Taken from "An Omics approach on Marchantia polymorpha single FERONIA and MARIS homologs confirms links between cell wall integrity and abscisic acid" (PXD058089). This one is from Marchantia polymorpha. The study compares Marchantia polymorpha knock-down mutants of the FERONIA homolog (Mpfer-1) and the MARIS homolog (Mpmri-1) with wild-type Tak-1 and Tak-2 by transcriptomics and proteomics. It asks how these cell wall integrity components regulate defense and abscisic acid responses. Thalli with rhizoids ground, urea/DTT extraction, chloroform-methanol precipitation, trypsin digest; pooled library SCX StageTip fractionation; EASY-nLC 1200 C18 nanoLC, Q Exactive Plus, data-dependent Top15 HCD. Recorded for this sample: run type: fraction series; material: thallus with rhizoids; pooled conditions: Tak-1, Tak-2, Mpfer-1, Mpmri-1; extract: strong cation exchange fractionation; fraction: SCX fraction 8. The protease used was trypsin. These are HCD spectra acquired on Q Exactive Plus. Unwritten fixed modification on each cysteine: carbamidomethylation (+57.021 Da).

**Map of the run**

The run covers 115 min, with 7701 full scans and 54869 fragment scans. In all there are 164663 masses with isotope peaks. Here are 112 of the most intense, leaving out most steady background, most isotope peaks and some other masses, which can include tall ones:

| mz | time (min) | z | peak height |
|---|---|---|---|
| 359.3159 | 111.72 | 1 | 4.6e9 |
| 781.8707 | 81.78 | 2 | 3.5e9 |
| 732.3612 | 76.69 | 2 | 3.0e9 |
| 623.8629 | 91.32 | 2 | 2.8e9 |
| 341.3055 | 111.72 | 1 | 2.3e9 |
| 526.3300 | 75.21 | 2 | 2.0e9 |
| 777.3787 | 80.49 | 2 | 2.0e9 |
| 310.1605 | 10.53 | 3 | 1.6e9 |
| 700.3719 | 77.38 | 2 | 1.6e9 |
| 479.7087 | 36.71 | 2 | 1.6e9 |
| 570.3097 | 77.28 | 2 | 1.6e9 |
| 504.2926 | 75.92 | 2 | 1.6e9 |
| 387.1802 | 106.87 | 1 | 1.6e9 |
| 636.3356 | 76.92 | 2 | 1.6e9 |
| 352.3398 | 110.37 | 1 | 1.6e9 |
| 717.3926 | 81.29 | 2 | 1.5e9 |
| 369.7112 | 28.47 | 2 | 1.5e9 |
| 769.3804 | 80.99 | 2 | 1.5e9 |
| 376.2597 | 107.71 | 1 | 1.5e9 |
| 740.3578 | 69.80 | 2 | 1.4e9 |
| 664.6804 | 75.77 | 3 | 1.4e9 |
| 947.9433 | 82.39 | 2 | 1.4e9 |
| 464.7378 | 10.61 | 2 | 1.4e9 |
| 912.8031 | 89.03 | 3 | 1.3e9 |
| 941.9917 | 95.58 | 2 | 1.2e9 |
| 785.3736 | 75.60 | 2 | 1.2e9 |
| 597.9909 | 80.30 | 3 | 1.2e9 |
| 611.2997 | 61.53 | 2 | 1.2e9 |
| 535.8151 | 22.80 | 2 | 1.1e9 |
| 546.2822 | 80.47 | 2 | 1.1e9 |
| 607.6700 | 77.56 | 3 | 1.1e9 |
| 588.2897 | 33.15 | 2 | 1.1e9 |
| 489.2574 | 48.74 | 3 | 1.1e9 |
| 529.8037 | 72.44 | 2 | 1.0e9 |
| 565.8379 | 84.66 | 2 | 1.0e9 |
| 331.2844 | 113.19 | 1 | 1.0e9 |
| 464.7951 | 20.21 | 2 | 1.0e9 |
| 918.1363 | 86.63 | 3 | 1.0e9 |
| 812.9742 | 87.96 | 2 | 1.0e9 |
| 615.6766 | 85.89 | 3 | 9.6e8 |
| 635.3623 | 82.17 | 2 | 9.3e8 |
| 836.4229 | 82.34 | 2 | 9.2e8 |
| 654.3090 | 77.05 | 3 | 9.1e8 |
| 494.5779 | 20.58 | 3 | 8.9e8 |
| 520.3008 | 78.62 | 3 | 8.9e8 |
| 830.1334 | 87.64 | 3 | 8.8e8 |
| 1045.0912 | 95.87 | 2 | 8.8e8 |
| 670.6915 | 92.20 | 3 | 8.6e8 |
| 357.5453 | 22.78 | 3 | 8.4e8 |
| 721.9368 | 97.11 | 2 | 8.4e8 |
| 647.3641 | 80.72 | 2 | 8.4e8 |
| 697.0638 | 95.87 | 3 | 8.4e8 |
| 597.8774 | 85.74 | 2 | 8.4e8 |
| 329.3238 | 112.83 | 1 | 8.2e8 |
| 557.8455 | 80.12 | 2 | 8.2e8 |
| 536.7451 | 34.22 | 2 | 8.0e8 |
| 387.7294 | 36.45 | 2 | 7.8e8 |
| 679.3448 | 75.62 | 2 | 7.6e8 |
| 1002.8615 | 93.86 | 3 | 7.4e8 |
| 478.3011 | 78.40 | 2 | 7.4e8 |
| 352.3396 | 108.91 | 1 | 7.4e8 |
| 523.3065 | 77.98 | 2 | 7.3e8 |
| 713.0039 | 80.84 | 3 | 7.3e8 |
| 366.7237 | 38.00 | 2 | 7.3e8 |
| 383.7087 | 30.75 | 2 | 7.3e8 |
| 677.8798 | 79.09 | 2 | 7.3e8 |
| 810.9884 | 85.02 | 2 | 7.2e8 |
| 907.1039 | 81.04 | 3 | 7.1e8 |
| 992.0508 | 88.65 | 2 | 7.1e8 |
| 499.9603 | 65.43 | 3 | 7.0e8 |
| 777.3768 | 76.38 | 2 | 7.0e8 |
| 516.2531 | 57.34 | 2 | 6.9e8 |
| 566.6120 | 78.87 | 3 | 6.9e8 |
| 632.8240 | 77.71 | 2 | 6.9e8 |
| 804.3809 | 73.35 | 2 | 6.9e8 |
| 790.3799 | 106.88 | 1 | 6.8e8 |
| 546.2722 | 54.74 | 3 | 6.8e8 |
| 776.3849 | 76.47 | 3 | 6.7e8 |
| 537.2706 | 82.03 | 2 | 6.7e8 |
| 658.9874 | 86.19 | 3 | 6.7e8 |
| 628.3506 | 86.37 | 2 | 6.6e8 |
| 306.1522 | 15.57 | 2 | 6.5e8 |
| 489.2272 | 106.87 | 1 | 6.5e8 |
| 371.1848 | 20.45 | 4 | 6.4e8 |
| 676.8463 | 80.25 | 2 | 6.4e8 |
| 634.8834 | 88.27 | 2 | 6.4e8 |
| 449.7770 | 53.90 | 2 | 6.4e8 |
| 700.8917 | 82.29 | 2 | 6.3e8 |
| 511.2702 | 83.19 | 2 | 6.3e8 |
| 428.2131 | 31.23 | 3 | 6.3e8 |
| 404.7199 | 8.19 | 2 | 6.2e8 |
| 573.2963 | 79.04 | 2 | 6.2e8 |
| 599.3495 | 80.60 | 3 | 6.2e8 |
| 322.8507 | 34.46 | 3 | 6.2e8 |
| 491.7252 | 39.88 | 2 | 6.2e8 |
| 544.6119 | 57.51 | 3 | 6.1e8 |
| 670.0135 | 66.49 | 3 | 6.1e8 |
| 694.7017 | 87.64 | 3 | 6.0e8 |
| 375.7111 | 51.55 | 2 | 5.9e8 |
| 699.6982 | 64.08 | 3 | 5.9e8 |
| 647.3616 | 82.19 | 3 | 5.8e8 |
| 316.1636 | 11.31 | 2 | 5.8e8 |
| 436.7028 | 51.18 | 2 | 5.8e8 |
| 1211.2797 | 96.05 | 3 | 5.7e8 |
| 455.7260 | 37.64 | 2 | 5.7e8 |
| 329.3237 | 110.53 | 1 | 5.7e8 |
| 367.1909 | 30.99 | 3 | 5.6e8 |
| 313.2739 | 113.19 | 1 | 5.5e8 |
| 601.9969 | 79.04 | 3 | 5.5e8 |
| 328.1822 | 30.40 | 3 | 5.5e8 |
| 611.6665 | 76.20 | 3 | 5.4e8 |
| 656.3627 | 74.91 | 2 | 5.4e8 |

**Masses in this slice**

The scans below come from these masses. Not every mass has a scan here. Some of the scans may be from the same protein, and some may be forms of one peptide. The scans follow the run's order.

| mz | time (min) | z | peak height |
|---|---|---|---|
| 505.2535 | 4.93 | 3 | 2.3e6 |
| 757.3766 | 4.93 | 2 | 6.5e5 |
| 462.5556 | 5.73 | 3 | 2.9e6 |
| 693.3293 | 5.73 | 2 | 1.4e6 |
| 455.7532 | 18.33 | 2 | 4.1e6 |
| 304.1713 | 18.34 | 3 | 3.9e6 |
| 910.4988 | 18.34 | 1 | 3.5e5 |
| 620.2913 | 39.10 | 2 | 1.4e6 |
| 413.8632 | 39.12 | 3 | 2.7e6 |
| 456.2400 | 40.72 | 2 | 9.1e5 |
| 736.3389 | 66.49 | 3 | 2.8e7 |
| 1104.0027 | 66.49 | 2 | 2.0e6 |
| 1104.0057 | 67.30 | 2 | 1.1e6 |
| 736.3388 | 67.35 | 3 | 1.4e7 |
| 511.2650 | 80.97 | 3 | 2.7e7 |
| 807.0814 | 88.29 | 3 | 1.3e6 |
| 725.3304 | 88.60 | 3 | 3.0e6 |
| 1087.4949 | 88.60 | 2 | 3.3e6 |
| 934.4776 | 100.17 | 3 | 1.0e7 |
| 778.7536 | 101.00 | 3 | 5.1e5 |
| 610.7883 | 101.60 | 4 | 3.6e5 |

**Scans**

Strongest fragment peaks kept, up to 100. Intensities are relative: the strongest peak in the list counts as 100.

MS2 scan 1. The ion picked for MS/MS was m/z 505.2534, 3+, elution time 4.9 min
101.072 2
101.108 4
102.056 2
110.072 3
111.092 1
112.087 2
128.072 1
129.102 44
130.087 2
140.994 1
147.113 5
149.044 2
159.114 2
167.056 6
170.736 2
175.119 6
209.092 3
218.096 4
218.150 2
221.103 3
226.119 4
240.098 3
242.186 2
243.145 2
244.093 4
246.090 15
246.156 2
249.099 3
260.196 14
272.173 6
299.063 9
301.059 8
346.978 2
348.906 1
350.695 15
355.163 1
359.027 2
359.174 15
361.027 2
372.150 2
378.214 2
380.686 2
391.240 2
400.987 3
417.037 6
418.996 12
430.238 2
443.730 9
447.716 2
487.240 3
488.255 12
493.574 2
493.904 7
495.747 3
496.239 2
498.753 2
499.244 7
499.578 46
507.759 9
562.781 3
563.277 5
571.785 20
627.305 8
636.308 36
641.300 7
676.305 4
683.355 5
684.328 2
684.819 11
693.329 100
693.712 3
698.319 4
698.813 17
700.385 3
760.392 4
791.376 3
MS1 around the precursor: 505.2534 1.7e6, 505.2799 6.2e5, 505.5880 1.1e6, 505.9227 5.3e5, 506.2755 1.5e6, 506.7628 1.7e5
Ranking:
1. KNEQQGEGSQRPR | 99%
Source protein: Methionine aminopeptidase (AXG93_4295s2000, A0A176WCZ1)
Labelled peaks: 175.12 (y1 +R) | 272.17 (y2 +P) | 700.39 (y6) | 350.70 (y6++) | 443.73 (y8++ +GE) | 507.76 (y9++ +Q) | 571.79 (y10++ +Q) | 636.31 (y11++ +E) | 693.33 (y12++ +N) | 243.15 (b2 +KN) | 683.36 (y6-NH3) | 498.75 (y9-H2O++) | 562.78 (y10-H2O++) | 563.28 (y10-NH3++) | 627.31 (y11-H2O++) | 684.33 (y12-H2O++) | 684.82 (y12-NH3++) | 226.12 (b2-NH3) | 355.16 (b3-NH3) | 101.11 (a1) | 499.24 (prec-H2O+++) | 499.58 (prec-NH3+++) | 244.09 (NE internal) | 372.15 (NEQ internal) | 101.07 (imm(Q)) | 102.06 (imm(E)) | 112.09 (imm(R-NH3))

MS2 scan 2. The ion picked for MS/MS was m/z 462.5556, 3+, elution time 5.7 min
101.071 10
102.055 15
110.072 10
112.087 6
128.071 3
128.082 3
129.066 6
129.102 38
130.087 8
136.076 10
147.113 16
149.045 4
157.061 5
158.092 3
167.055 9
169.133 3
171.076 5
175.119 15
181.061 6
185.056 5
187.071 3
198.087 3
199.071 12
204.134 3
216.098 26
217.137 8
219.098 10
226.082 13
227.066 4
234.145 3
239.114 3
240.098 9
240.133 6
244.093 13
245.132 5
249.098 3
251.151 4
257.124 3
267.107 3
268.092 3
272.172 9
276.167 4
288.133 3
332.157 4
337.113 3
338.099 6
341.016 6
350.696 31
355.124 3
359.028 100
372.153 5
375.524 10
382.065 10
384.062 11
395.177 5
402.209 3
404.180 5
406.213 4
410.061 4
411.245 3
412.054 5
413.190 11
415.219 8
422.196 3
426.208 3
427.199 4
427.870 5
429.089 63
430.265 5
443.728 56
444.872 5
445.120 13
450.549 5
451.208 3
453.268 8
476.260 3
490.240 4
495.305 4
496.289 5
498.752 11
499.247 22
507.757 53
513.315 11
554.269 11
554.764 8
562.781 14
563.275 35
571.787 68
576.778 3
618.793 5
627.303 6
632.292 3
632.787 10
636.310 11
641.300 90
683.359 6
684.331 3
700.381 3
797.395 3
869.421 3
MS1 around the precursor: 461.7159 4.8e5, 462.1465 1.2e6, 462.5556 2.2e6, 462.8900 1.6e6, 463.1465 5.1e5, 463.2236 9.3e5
Compared with scan 1, this peptide measures about 128.09 Da lighter. Recurring here: scan 1's y1, y2, y6, y6++, y8++, y9++, y10++ and y11++.
Ranking:
1. NEQQGEGSQRPR | 99%
Source protein: Methionine aminopeptidase (AXG93_4295s2000, A0A176WCZ1)
Labelled peaks: 175.12 (y1 +R) | 272.17 (y2 +P) | 700.38 (y6) | 350.70 (y6++) | 415.22 (y7++ +E) | 443.73 (y8++ +G) | 507.76 (y9++ +Q) | 571.79 (y10++ +Q) | 636.31 (y11++ +E) | 244.09 (b2 +NE) | 372.15 (b3 +Q) | 158.09 (y1-NH3) | 411.25 (y3-NH3) | 683.36 (y6-NH3) | 406.21 (y7-H2O++) | 869.42 (y8-NH3) | 498.75 (y9-H2O++) | 499.25 (y9-NH3++) | 562.78 (y10-H2O++) | 563.28 (y10-NH3++) | 627.30 (y11-H2O++) | 226.08 (b2-H2O) | 227.07 (b2-NH3) | 355.12 (b3-NH3) | 216.10 (a2) | 101.07 (imm(Q)) | 102.06 (imm(E)) | 112.09 (imm(R-NH3))

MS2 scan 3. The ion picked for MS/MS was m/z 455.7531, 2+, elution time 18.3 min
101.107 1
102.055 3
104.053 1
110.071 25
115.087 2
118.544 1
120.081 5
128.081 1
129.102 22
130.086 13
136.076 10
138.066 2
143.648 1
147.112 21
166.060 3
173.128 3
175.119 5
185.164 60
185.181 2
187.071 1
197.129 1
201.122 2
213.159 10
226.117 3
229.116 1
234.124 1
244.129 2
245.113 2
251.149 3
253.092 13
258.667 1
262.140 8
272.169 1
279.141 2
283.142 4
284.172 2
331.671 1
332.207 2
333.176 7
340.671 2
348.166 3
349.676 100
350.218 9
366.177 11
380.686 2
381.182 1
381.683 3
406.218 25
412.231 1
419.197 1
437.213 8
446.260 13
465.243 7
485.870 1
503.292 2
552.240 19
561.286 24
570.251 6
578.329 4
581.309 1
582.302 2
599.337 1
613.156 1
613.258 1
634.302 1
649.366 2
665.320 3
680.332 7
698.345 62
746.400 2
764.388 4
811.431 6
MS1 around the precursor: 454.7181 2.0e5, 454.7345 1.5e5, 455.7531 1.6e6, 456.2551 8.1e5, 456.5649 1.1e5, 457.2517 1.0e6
Ranking:
1. VIHDIADK | 99%
Source protein: Methionine aminopeptidase (AXG93_4295s2000, A0A176WCZ1)
Labelled peaks: 147.11 (y1 +K) | 262.14 (y2 +D) | 333.18 (y3 +A) | 446.26 (y4 +I) | 561.29 (y5 +D) | 698.35 (y6 +H) | 349.68 (y6++) | 811.43 (y7 +I) | 406.22 (y7++) | 213.16 (b2 +VI) | 350.22 (b3 +H) | 465.24 (b4 +D) | 578.33 (b5 +I) | 649.37 (b6 +A) | 764.39 (b7 +D) | 129.10 (y1-H2O) | 130.09 (y1-NH3) | 244.13 (y2-H2O) | 245.11 (y2-NH3) | 680.33 (y6-H2O) | 340.67 (y6-H2O++) | 332.21 (b3-H2O) | 185.16 (a2) | 187.07 (AD internal) | 201.12 (DI-CO internal) | 229.12 (DI internal) | 251.15 (IH internal) | 253.09 (HD internal) | 366.18 (IHD internal) | 437.21 (HDIA internal) | 101.11 (imm(K)) | 110.07 (imm(H))

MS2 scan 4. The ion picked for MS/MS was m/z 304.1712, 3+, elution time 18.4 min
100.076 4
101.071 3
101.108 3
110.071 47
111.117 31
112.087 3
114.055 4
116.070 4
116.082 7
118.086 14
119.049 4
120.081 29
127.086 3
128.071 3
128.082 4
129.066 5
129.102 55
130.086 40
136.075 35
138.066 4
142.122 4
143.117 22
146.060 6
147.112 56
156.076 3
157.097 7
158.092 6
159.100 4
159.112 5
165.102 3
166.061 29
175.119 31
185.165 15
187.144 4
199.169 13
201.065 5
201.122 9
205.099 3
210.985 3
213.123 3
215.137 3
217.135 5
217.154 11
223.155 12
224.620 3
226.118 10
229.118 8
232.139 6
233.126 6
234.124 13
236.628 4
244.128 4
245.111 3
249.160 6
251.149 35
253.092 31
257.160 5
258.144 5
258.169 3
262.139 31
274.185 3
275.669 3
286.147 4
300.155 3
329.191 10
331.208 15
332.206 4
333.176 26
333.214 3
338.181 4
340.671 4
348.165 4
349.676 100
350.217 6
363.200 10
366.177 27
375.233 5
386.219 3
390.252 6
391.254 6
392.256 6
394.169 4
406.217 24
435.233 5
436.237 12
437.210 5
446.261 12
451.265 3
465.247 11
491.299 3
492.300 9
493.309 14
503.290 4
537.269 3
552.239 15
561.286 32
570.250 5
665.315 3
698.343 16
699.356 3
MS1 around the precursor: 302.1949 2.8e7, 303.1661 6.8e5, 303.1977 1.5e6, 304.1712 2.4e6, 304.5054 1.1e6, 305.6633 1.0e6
Same neutral mass as scan 3, at another charge and at about the same time. Shared peaks include scan 3's y1, y2, y3, y4, y5, y6, y6++ and y7++.
Ranking:
1. VIHDIADK | 99%
Source protein: Methionine aminopeptidase (AXG93_4295s2000, A0A176WCZ1)
Labelled peaks: 147.11 (y1 +K) | 262.14 (y2 +D) | 333.18 (y3 +A) | 446.26 (y4 +I) | 561.29 (y5 +D) | 698.34 (y6 +H) | 349.68 (y6++) | 406.22 (y7++ +I) | 350.22 (b3 +VIH) | 465.25 (b4 +D) | 233.13 (b4++) | 129.10 (y1-H2O) | 130.09 (y1-NH3) | 244.13 (y2-H2O) | 245.11 (y2-NH3) | 340.67 (y6-H2O++) | 332.21 (b3-H2O) | 185.17 (a2) | 300.16 (DIA internal) | 366.18 (IHD internal) | 437.21 (HDIA internal) | 101.11 (imm(K)) | 110.07 (imm(H))

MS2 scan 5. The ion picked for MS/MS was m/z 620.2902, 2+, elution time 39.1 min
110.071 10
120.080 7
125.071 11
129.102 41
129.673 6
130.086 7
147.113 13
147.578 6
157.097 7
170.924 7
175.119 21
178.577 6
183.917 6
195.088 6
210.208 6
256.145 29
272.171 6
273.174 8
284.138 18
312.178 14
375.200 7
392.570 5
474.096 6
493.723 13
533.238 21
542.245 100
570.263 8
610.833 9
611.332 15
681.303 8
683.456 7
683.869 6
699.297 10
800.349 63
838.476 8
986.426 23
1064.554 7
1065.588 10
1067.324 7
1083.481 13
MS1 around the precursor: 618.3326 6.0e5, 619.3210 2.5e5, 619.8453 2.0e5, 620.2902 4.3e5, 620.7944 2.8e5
Ranking:
1. GVPWTEEEHR | 99%
Source protein: Uncharacterized protein (Mp_4g22430, A0AAF6BCM5)
Labelled peaks: 175.12 (y1 +R) | 312.18 (y2 +H) | 570.26 (y4 +EE) | 699.30 (y5 +E) | 800.35 (y6 +T) | 986.43 (y7 +W) | 493.72 (y7++) | 1083.48 (y8 +P) | 542.25 (y8++) | 157.10 (b2 +GV) | 533.24 (b9++) | 681.30 (y5-H2O) | 129.10 (a2) | 256.15 (PW-CO internal) | 284.14 (PW internal) | 110.07 (imm(H))

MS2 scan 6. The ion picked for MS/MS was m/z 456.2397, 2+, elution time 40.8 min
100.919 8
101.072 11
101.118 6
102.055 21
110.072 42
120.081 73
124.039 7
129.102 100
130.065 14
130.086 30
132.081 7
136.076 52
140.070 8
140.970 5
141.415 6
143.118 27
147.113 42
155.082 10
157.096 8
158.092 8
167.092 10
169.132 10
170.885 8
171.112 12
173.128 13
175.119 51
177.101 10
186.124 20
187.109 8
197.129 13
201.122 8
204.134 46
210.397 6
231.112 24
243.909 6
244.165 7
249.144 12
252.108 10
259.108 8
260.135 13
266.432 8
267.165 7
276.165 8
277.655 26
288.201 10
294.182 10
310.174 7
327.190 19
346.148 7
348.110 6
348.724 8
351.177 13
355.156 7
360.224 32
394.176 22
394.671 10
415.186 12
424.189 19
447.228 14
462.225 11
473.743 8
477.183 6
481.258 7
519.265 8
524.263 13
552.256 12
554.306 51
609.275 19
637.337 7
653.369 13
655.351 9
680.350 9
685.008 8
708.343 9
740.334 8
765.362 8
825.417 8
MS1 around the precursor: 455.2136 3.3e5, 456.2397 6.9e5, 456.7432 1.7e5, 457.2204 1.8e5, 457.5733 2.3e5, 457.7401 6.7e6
Ranking:
1. [-17.0265]-QFVGHGVGK | 99%
Source protein: Methionine aminopeptidase (AXG93_4295s2000, A0A176WCZ1)
Labelled peaks: 147.11 (y1 +K) | 204.13 (y2 +G) | 360.22 (y4 +GV) | 249.14 (y5++ +H) | 554.31 (y6 +G) | 277.66 (y6++) | 653.37 (y7 +V) | 327.19 (y7++) | 259.11 (b2 +[-17.0265]-QF) | 552.26 (b5 +VGH) | 609.28 (b6 +G) | 708.34 (b7 +V) | 765.36 (b8 +G) | 129.10 (y1-H2O) | 130.09 (y1-NH3) | 186.12 (y2-H2O) | 187.11 (y2-NH3) | 231.11 (a2) | 524.26 (a5) | 680.35 (a7) | 447.23 (prec-H2O++) | 252.11 (GHG internal) | 351.18 (VGHG internal) | 101.07 (imm(Q)) | 110.07 (imm(H)) | 120.08 (imm(F))

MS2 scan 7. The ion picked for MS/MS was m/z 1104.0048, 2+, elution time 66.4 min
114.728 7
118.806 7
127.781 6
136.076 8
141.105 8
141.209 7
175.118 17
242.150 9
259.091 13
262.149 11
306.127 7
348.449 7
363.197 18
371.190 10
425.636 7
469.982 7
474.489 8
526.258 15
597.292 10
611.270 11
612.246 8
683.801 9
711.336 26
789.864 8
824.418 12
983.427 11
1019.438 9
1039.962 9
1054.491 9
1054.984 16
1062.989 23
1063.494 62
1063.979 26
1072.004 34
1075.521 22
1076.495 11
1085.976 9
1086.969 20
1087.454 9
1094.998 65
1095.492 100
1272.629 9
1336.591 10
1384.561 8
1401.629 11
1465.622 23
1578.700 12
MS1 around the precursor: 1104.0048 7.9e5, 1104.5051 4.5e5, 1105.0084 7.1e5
Ranking:
1. QLEEEIENM[+15.9949]GGHLNAYTSR | 99%
Source protein: mitochondrial processing peptidase (AXG93_3873s1270, A0A176VI01)
Labelled peaks: 175.12 (y1 +R) | 262.15 (y2 +S) | 363.20 (y3 +T) | 526.26 (y4 +Y) | 597.29 (y5 +A) | 711.34 (y6 +N) | 824.42 (y7 +L) | 1075.52 (y10 +GGH) | 1336.59 (y12 +NM[+15.9949]) | 1465.62 (y13 +E) | 789.86 (y14++ +I) | 983.43 (y17++ +EEE) | 1039.96 (y18++ +L) | 242.15 (b2 +QL) | 371.19 (b3 +E) | 611.27 (b5-H2O) | 612.25 (b5-NH3) | 1072.00 (prec-CH4SO++) | 1095.00 (prec-H2O++) | 1095.49 (prec-NH3++) | 259.09 (EE internal) | 136.08 (imm(Y))

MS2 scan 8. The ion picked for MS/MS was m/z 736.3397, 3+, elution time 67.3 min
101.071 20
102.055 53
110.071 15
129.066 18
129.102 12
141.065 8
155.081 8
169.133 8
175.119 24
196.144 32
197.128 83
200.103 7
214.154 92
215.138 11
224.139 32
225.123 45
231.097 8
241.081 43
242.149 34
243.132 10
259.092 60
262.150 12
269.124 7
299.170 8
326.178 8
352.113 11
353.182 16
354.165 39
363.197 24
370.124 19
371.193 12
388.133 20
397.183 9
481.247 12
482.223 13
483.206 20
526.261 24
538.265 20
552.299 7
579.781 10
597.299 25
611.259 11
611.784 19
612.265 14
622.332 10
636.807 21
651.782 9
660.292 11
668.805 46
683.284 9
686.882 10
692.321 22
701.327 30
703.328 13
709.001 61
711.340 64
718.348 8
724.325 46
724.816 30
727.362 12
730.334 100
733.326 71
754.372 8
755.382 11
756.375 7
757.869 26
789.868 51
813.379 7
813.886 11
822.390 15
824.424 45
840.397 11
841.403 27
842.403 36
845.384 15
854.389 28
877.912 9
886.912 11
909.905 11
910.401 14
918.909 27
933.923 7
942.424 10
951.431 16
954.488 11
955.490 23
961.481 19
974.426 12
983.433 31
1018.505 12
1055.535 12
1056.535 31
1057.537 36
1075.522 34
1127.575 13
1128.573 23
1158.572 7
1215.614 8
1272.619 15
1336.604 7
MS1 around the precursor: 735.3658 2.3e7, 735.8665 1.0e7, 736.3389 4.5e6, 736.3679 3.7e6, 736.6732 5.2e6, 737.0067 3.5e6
Same neutral mass as scan 7, at another charge. The peaks in common include that scan's y4, y5, y6, y7, y10, y12, y14++ and y17++.
Ranking:
1. QLEEEIENM[+15.9949]GGHLNAYTSR | 99%
Source protein: mitochondrial processing peptidase (AXG93_3873s1270, A0A176VI01)
Labelled peaks: 175.12 (y1 +R) | 262.15 (y2 +S) | 363.20 (y3 +T) | 526.26 (y4 +Y) | 597.30 (y5 +A) | 711.34 (y6 +N) | 824.42 (y7 +L) | 961.48 (y8 +H) | 481.25 (y8++) | 1018.51 (y9 +G) | 1075.52 (y10 +G) | 538.27 (y10++) | 611.78 (y11++ +M[+15.9949]) | 1336.60 (y12 +N) | 668.81 (y12++) | 733.33 (y13++ +E) | 789.87 (y14++ +I) | 854.39 (y15++ +E) | 918.91 (y16++ +E) | 983.43 (y17++ +E) | 242.15 (b2 +QL) | 371.19 (b3 +E) | 579.78 (y11-CH4SO++) | 636.81 (y12-CH4SO++) | 660.29 (y12-NH3++) | 701.33 (y13-CH4SO++) | 724.33 (y13-H2O++) | 724.82 (y13-NH3++) | 757.87 (y14-CH4SO++) | 822.39 (y15-CH4SO++) | 845.38 (y15-H2O++) | 886.91 (y16-CH4SO++) | 909.91 (y16-H2O++) | 910.40 (y16-NH3++) | 951.43 (y17-CH4SO++) | 974.43 (y17-H2O++) | 224.14 (b2-H2O) | 225.12 (b2-NH3) | 353.18 (b3-H2O) | 354.17 (b3-NH3) | 482.22 (b4-H2O) | 483.21 (b4-NH3) | 683.28 (b12-H2O++) | 101.07 (a1) | 214.15 (a2) | 730.33 (prec-H2O+++) | 215.14 (LE-CO internal) | 231.10 (EE-CO internal) | 241.08 (EE-H2O internal) | 243.13 (LE internal) | 259.09 (EE internal) | 299.17 (LNA internal) | 370.12 (EEE-H2O internal) | 388.13 (EEE internal) | 102.06 (imm(E)) | 110.07 (imm(H))

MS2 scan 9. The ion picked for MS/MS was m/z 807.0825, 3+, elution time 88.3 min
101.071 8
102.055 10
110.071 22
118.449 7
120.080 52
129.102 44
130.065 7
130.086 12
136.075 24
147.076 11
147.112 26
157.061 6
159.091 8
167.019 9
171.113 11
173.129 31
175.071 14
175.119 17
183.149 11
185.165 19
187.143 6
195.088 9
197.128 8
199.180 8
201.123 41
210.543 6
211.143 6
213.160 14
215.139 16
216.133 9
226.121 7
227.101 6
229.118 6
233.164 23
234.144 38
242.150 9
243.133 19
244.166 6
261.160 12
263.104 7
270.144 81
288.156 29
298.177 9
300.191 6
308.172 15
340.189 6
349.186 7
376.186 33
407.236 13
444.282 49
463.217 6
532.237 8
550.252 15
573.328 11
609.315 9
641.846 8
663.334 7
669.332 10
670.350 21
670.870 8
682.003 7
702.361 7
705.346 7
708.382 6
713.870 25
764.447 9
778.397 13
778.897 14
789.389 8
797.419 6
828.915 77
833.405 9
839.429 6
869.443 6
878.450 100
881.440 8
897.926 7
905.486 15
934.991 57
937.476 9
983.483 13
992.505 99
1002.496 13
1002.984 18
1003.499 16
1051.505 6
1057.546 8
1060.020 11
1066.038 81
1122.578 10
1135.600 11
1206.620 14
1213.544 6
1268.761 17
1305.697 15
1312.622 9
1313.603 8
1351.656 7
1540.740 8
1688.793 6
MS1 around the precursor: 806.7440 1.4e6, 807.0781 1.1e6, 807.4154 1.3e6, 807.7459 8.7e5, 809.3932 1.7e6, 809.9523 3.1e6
Ranking:
1. SSLFDIVTESGPRPMVEEPLSK with an M+1 precursor | 98%
Source protein: Uncharacterized protein (Mp_4g22430, A0AAF6BCM5)
Labelled peaks: 147.11 (y1 +K) | 234.14 (y2 +S) | 444.28 (y4 +PL) | 573.33 (y5 +E) | 702.36 (y6 +E) | 641.85 (y11++) | 670.35 (y12++ +G) | 713.87 (y13++ +S) | 778.40 (y14++ +E) | 828.92 (y15++ +T) | 878.45 (y16++ +V) | 934.99 (y17++ +I) | 1066.04 (y19++ +FD) | 1122.58 (y20++ +L) | 175.07 (b2 +SS) | 288.16 (b3 +L) | 550.25 (b5 +FD) | 663.33 (b6 +I) | 129.10 (y1-H2O) | 130.09 (y1-NH3) | 216.13 (y2-H2O) | 869.44 (y16-H2O++) | 157.06 (b2-H2O) | 270.14 (b3-H2O) | 532.24 (b5-H2O) | 147.08 (a2) | 173.13 (SL-CO internal) | 183.15 (PL-CO internal) | 185.17 (IV-CO internal) | 201.12 (SL internal) | 211.14 (PL internal) | 213.16 (IV internal) | 227.10 (EP internal) | 229.12 (DI internal) | 233.16 (LF-CO internal) | 261.16 (LF internal) | 263.10 (FD internal) | 298.18 (PLS internal) | 376.19 (LFD internal) | 463.22 (SLFD internal) | 102.06 (imm(E)) | 120.08 (imm(F)) | 778.90 (y14++ iso1)

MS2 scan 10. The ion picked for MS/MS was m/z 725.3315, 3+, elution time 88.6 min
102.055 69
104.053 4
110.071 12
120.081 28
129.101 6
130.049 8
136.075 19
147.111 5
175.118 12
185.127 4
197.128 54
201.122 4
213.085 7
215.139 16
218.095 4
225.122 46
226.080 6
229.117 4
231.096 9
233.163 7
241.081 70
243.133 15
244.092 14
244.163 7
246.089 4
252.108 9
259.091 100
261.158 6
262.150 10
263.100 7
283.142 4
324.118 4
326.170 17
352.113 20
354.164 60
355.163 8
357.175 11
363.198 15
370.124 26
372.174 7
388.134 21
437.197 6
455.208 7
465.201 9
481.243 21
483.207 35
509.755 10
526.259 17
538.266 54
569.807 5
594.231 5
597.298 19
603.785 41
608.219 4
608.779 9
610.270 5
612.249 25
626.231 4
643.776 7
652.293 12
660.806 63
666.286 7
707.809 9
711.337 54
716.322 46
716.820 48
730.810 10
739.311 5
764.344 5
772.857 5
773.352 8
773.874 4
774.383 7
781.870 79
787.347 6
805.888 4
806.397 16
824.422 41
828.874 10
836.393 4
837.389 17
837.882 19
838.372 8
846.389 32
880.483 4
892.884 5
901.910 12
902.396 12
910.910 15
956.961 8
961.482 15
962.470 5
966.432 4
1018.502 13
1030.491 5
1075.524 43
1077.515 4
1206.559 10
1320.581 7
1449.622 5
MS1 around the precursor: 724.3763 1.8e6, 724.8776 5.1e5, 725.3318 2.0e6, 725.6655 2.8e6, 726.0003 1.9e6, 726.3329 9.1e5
Compared with scan 7, this peptide measures about 33.02 Da lighter. Recurring here: scan 7's y1, y2, y3, y4, y5, y6, y7 and y10.
Ranking:
1. [-17.0265]-QLEEEIENMGGHLNAYTSR | 99%
Source protein: mitochondrial processing peptidase (AXG93_3873s1270, A0A176VI01)
Labelled peaks: 175.12 (y1 +R) | 262.15 (y2 +S) | 363.20 (y3 +T) | 526.26 (y4 +Y) | 597.30 (y5 +A) | 711.34 (y6 +N) | 824.42 (y7 +L) | 961.48 (y8 +H) | 481.24 (y8++) | 1018.50 (y9 +G) | 509.76 (y9++) | 1075.52 (y10 +G) | 538.27 (y10++) | 1206.56 (y11 +M) | 603.79 (y11++) | 660.81 (y12++ +N) | 781.87 (y14++ +IE) | 846.39 (y15++ +E) | 910.91 (y16++ +E) | 225.12 (b2 +[-17.0265]-QL) | 354.16 (b3 +E) | 483.21 (b4 +E) | 612.25 (b5 +E) | 652.29 (y12-NH3++) | 716.32 (y13-H2O++) | 716.82 (y13-NH3++) | 772.86 (y14-H2O++) | 773.35 (y14-NH3++) | 837.39 (y15-H2O++) | 837.88 (y15-NH3++) | 901.91 (y16-H2O++) | 902.40 (y16-NH3++) | 966.43 (y17-H2O++) | 465.20 (b4-H2O) | 197.13 (a2) | 326.17 (a3) | 455.21 (a4) | 215.14 (LE-CO internal) | 218.10 (NM-CO internal) | 226.08 (EN-H2O internal) | 231.10 (EE-CO internal) | 241.08 (EE-H2O internal) | 243.13 (LE internal) | 244.09 (EN internal) | 246.09 (NM internal) | 252.11 (GGH internal) | 259.09 (EE internal) | 357.18 (IEN internal) | 370.12 (EEE-H2O internal) | 372.17 (LEE internal) | 388.13 (EEE internal) | 102.06 (imm(E)) | 104.05 (imm(M)) | 110.07 (imm(H)) | 136.08 (imm(Y))

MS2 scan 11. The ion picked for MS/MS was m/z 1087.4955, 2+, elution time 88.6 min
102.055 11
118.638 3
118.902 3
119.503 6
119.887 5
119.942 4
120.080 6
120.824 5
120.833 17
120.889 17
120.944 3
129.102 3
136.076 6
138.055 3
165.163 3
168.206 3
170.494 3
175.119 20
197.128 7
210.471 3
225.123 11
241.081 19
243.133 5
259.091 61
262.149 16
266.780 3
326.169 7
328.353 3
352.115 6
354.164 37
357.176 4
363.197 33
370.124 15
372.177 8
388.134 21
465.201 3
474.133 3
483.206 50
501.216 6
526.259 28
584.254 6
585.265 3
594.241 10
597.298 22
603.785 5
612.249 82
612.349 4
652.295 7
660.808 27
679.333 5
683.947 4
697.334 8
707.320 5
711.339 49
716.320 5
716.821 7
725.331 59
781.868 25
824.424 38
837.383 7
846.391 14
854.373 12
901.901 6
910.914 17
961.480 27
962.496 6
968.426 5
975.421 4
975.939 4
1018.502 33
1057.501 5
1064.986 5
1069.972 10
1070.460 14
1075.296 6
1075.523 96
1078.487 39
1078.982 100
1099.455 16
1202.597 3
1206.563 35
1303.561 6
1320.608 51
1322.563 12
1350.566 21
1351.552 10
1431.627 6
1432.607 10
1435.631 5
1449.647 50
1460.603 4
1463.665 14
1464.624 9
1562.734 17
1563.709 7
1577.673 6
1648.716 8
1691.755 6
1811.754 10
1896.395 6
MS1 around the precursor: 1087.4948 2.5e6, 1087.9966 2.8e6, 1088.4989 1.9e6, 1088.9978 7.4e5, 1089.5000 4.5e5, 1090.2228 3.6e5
Same neutral mass as scan 10, at another charge and at about the same time. Recurring here: scan 10's y9, y10, y11, y11++, y12++, y14++, y15++ and y16++.
Ranking:
1. [-17.0265]-QLEEEIENMGGHLNAYTSR | 99%
Source protein: mitochondrial processing peptidase (AXG93_3873s1270, A0A176VI01)
Labelled peaks: 175.12 (y1 +R) | 262.15 (y2 +S) | 363.20 (y3 +T) | 526.26 (y4 +Y) | 597.30 (y5 +A) | 711.34 (y6 +N) | 824.42 (y7 +L) | 961.48 (y8 +H) | 1018.50 (y9 +G) | 1075.52 (y10 +G) | 1206.56 (y11 +M) | 603.79 (y11++) | 1320.61 (y12 +N) | 660.81 (y12++) | 1449.65 (y13 +E) | 1562.73 (y14 +I) | 781.87 (y14++) | 846.39 (y15++ +E) | 910.91 (y16++ +E) | 225.12 (b2 +[-17.0265]-QL) | 354.16 (b3 +E) | 483.21 (b4 +E) | 612.25 (b5 +E) | 725.33 (b6 +I) | 854.37 (b7 +E) | 968.43 (b8 +N) | 1099.46 (b9 +M) | 1350.57 (b12 +GGH) | 1577.67 (b14 +LN) | 1648.72 (b15 +A) | 1057.50 (y10-H2O) | 652.30 (y12-NH3++) | 1431.63 (y13-H2O) | 1432.61 (y13-NH3) | 716.32 (y13-H2O++) | 716.82 (y13-NH3++) | 837.38 (y15-H2O++) | 901.90 (y16-H2O++) | 465.20 (b4-H2O) | 594.24 (b5-H2O) | 707.32 (b6-H2O) | 197.13 (a2) | 326.17 (a3) | 584.25 (a5) | 697.33 (a6) | 1322.56 (a12) | 1078.49 (prec-H2O++) | 1078.98 (prec-NH3++) | 241.08 (EE-H2O internal) | 243.13 (LE internal) | 259.09 (EE internal) | 357.18 (IEN internal) | 370.12 (EEE-H2O internal) | 372.18 (LEE internal) | 388.13 (EEE internal) | 501.22 (LEEE internal) | 102.06 (imm(E)) | 136.08 (imm(Y))

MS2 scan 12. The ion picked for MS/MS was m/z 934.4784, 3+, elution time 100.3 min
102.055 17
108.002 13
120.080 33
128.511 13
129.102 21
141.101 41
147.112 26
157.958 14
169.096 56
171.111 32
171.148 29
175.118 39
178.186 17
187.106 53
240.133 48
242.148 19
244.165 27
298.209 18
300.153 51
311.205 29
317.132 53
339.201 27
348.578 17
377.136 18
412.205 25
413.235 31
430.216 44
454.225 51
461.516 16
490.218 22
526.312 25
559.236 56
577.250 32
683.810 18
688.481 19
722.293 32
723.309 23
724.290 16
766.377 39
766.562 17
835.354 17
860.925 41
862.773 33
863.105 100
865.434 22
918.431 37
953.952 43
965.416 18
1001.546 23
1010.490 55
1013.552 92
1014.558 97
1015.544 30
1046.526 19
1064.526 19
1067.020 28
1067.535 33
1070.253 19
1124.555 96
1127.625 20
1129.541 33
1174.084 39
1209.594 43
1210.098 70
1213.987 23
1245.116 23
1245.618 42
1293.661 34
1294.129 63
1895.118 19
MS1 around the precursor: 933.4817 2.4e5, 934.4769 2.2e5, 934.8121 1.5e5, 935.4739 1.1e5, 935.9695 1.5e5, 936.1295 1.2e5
Ranking:
1. DVPAAVDILADILQNSSFDQDRIER with an M+1 precursor | 90%
Source protein: mitochondrial processing peptidase (AXG93_3873s1270, A0A176VI01)
Labelled peaks: 175.12 (y1 +R) | 683.81 (y11++) | 860.93 (y14++ +ILQ) | 918.43 (y15++ +D) | 953.95 (y16++ +A) | 1010.49 (y17++ +L) | 1067.02 (y18++ +I) | 1124.56 (y19++ +D) | 1174.08 (y20++ +V) | 1209.59 (y21++ +A) | 1245.12 (y22++ +A) | 1293.66 (y23++ +P) | 454.23 (b5) | 187.11 (a2) | 240.13 (PAA internal) | 242.15 (AAV internal) | 298.21 (ILA internal) | 300.15 (LAD internal) | 339.20 (VPAA internal) | 413.24 (DILA internal) | 102.06 (imm(E)) | 120.08 (imm(F)) | 1210.10 (y21++ iso1) | 1245.62 (y22++ iso1)

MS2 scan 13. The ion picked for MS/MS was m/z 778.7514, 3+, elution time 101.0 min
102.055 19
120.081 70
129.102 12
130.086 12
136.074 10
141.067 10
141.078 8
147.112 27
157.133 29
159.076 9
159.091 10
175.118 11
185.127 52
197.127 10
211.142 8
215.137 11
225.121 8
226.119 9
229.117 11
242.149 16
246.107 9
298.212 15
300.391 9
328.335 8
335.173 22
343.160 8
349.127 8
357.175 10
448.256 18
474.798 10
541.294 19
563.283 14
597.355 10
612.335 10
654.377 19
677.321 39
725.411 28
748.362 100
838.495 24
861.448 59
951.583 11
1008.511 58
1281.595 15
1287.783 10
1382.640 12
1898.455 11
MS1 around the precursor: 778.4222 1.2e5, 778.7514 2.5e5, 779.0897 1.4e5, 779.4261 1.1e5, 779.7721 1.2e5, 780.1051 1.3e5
Ranking: none found

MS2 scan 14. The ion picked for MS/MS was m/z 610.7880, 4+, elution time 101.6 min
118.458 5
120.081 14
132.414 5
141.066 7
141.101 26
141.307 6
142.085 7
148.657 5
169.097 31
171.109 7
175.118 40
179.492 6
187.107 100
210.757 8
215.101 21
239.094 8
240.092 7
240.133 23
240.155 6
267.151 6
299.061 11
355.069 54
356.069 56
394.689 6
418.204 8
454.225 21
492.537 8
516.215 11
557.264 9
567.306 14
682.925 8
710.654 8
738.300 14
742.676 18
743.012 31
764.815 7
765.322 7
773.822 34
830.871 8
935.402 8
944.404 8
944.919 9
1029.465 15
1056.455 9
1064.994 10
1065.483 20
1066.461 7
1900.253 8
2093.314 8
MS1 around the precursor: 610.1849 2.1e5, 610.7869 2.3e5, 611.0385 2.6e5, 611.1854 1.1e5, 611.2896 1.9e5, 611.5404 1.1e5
Ranking:
1. DVPAAVDILADILQNSSFDQDR with a calcium ion in place of two protons (+37.947 Da) (unlocalised) | 40%
Source protein: mitochondrial processing peptidase (AXG93_3873s1270, A0A176VI01), if the peptide is right
Labelled peaks: 175.12 (y1 +R) | 418.20 (y3 +QD) | 738.30 (y12++) | 773.82 (y13++ +A) | 944.40 (y16++ +DIL) | 1029.47 (y18++ +AV) | 1064.99 (y19++ +A) | 557.26 (y20++++ +P) | 215.10 (b2 +DV) | 454.23 (b5 +PAA) | 764.82 (y13-H2O++) | 765.32 (y13-NH3++) | 935.40 (y16-H2O++) | 1056.46 (y19-NH3++) | 187.11 (a2) | 141.10 (PA-CO internal) | 169.10 (PA internal) | 240.13 (PAA internal) | 567.31 (PAAVDI internal) | 120.08 (imm(F))

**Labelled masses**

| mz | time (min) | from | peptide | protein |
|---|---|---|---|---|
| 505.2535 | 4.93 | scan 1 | KNEQQGEGSQRPR | Methionine aminopeptidase (A0A176WCZ1) |
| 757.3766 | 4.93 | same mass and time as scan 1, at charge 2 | KNEQQGEGSQRPR | Methionine aminopeptidase (A0A176WCZ1) |
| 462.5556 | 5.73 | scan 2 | NEQQGEGSQRPR | Methionine aminopeptidase (A0A176WCZ1) |
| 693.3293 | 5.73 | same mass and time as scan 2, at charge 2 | NEQQGEGSQRPR | Methionine aminopeptidase (A0A176WCZ1) |
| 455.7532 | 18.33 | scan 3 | VIHDIADK | Methionine aminopeptidase (A0A176WCZ1) |
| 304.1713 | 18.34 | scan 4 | VIHDIADK | Methionine aminopeptidase (A0A176WCZ1) |
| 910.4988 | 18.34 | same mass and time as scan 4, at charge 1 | VIHDIADK | Methionine aminopeptidase (A0A176WCZ1) |
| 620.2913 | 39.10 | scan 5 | GVPWTEEEHR | Uncharacterized protein (A0AAF6BCM5) |
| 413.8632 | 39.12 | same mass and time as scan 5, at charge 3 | GVPWTEEEHR | Uncharacterized protein (A0AAF6BCM5) |
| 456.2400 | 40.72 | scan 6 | [-17.0265]-QFVGHGVGK | Methionine aminopeptidase (A0A176WCZ1) |
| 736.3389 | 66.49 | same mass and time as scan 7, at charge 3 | QLEEEIENM[+15.9949]GGHLNAYTSR | mitochondrial processing peptidase (A0A176VI01) |
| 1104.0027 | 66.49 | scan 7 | QLEEEIENM[+15.9949]GGHLNAYTSR | mitochondrial processing peptidase (A0A176VI01) |
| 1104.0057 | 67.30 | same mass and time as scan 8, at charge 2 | QLEEEIENM[+15.9949]GGHLNAYTSR | mitochondrial processing peptidase (A0A176VI01) |
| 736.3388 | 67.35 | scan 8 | QLEEEIENM[+15.9949]GGHLNAYTSR | mitochondrial processing peptidase (A0A176VI01) |
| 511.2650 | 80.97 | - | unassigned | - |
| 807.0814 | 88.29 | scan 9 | SSLFDIVTESGPRPMVEEPLSK with an M+1 precursor | Uncharacterized protein (A0AAF6BCM5) |
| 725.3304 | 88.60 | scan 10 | [-17.0265]-QLEEEIENMGGHLNAYTSR | mitochondrial processing peptidase (A0A176VI01) |
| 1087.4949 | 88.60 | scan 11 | [-17.0265]-QLEEEIENMGGHLNAYTSR | mitochondrial processing peptidase (A0A176VI01) |
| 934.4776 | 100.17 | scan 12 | DVPAAVDILADILQNSSFDQDRIER with an M+1 precursor | mitochondrial processing peptidase (A0A176VI01) |
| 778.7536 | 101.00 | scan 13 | unassigned | - |
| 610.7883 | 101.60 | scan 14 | DVPAAVDILADILQNSSFDQDR, carrying a calcium ion in place of two protons (+37.947 Da) at an undetermined site (only a guess) | mitochondrial processing peptidase (A0A176VI01), if the peptide is right |

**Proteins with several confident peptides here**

- Scans 1, 2, 3, 4 and 6: 4 peptides of Methionine aminopeptidase (AXG93_4295s2000, A0A176WCZ1). These scans cover residues 107-119, 300-307 and 315-323 of its 1058 residues.
- Scans 5 and 9: 2 peptides of Uncharacterized protein (Mp_4g22430, A0AAF6BCM5). These scans cover residues 95-104 and 155-176 of its 387 residues.
- Scans 7, 8, 10, 11 and 12: 2 peptides of mitochondrial processing peptidase (AXG93_3873s1270, A0A176VI01). These scans cover residues 119-137 and 150-174 of its 492 residues. Scan 14 may belong here too.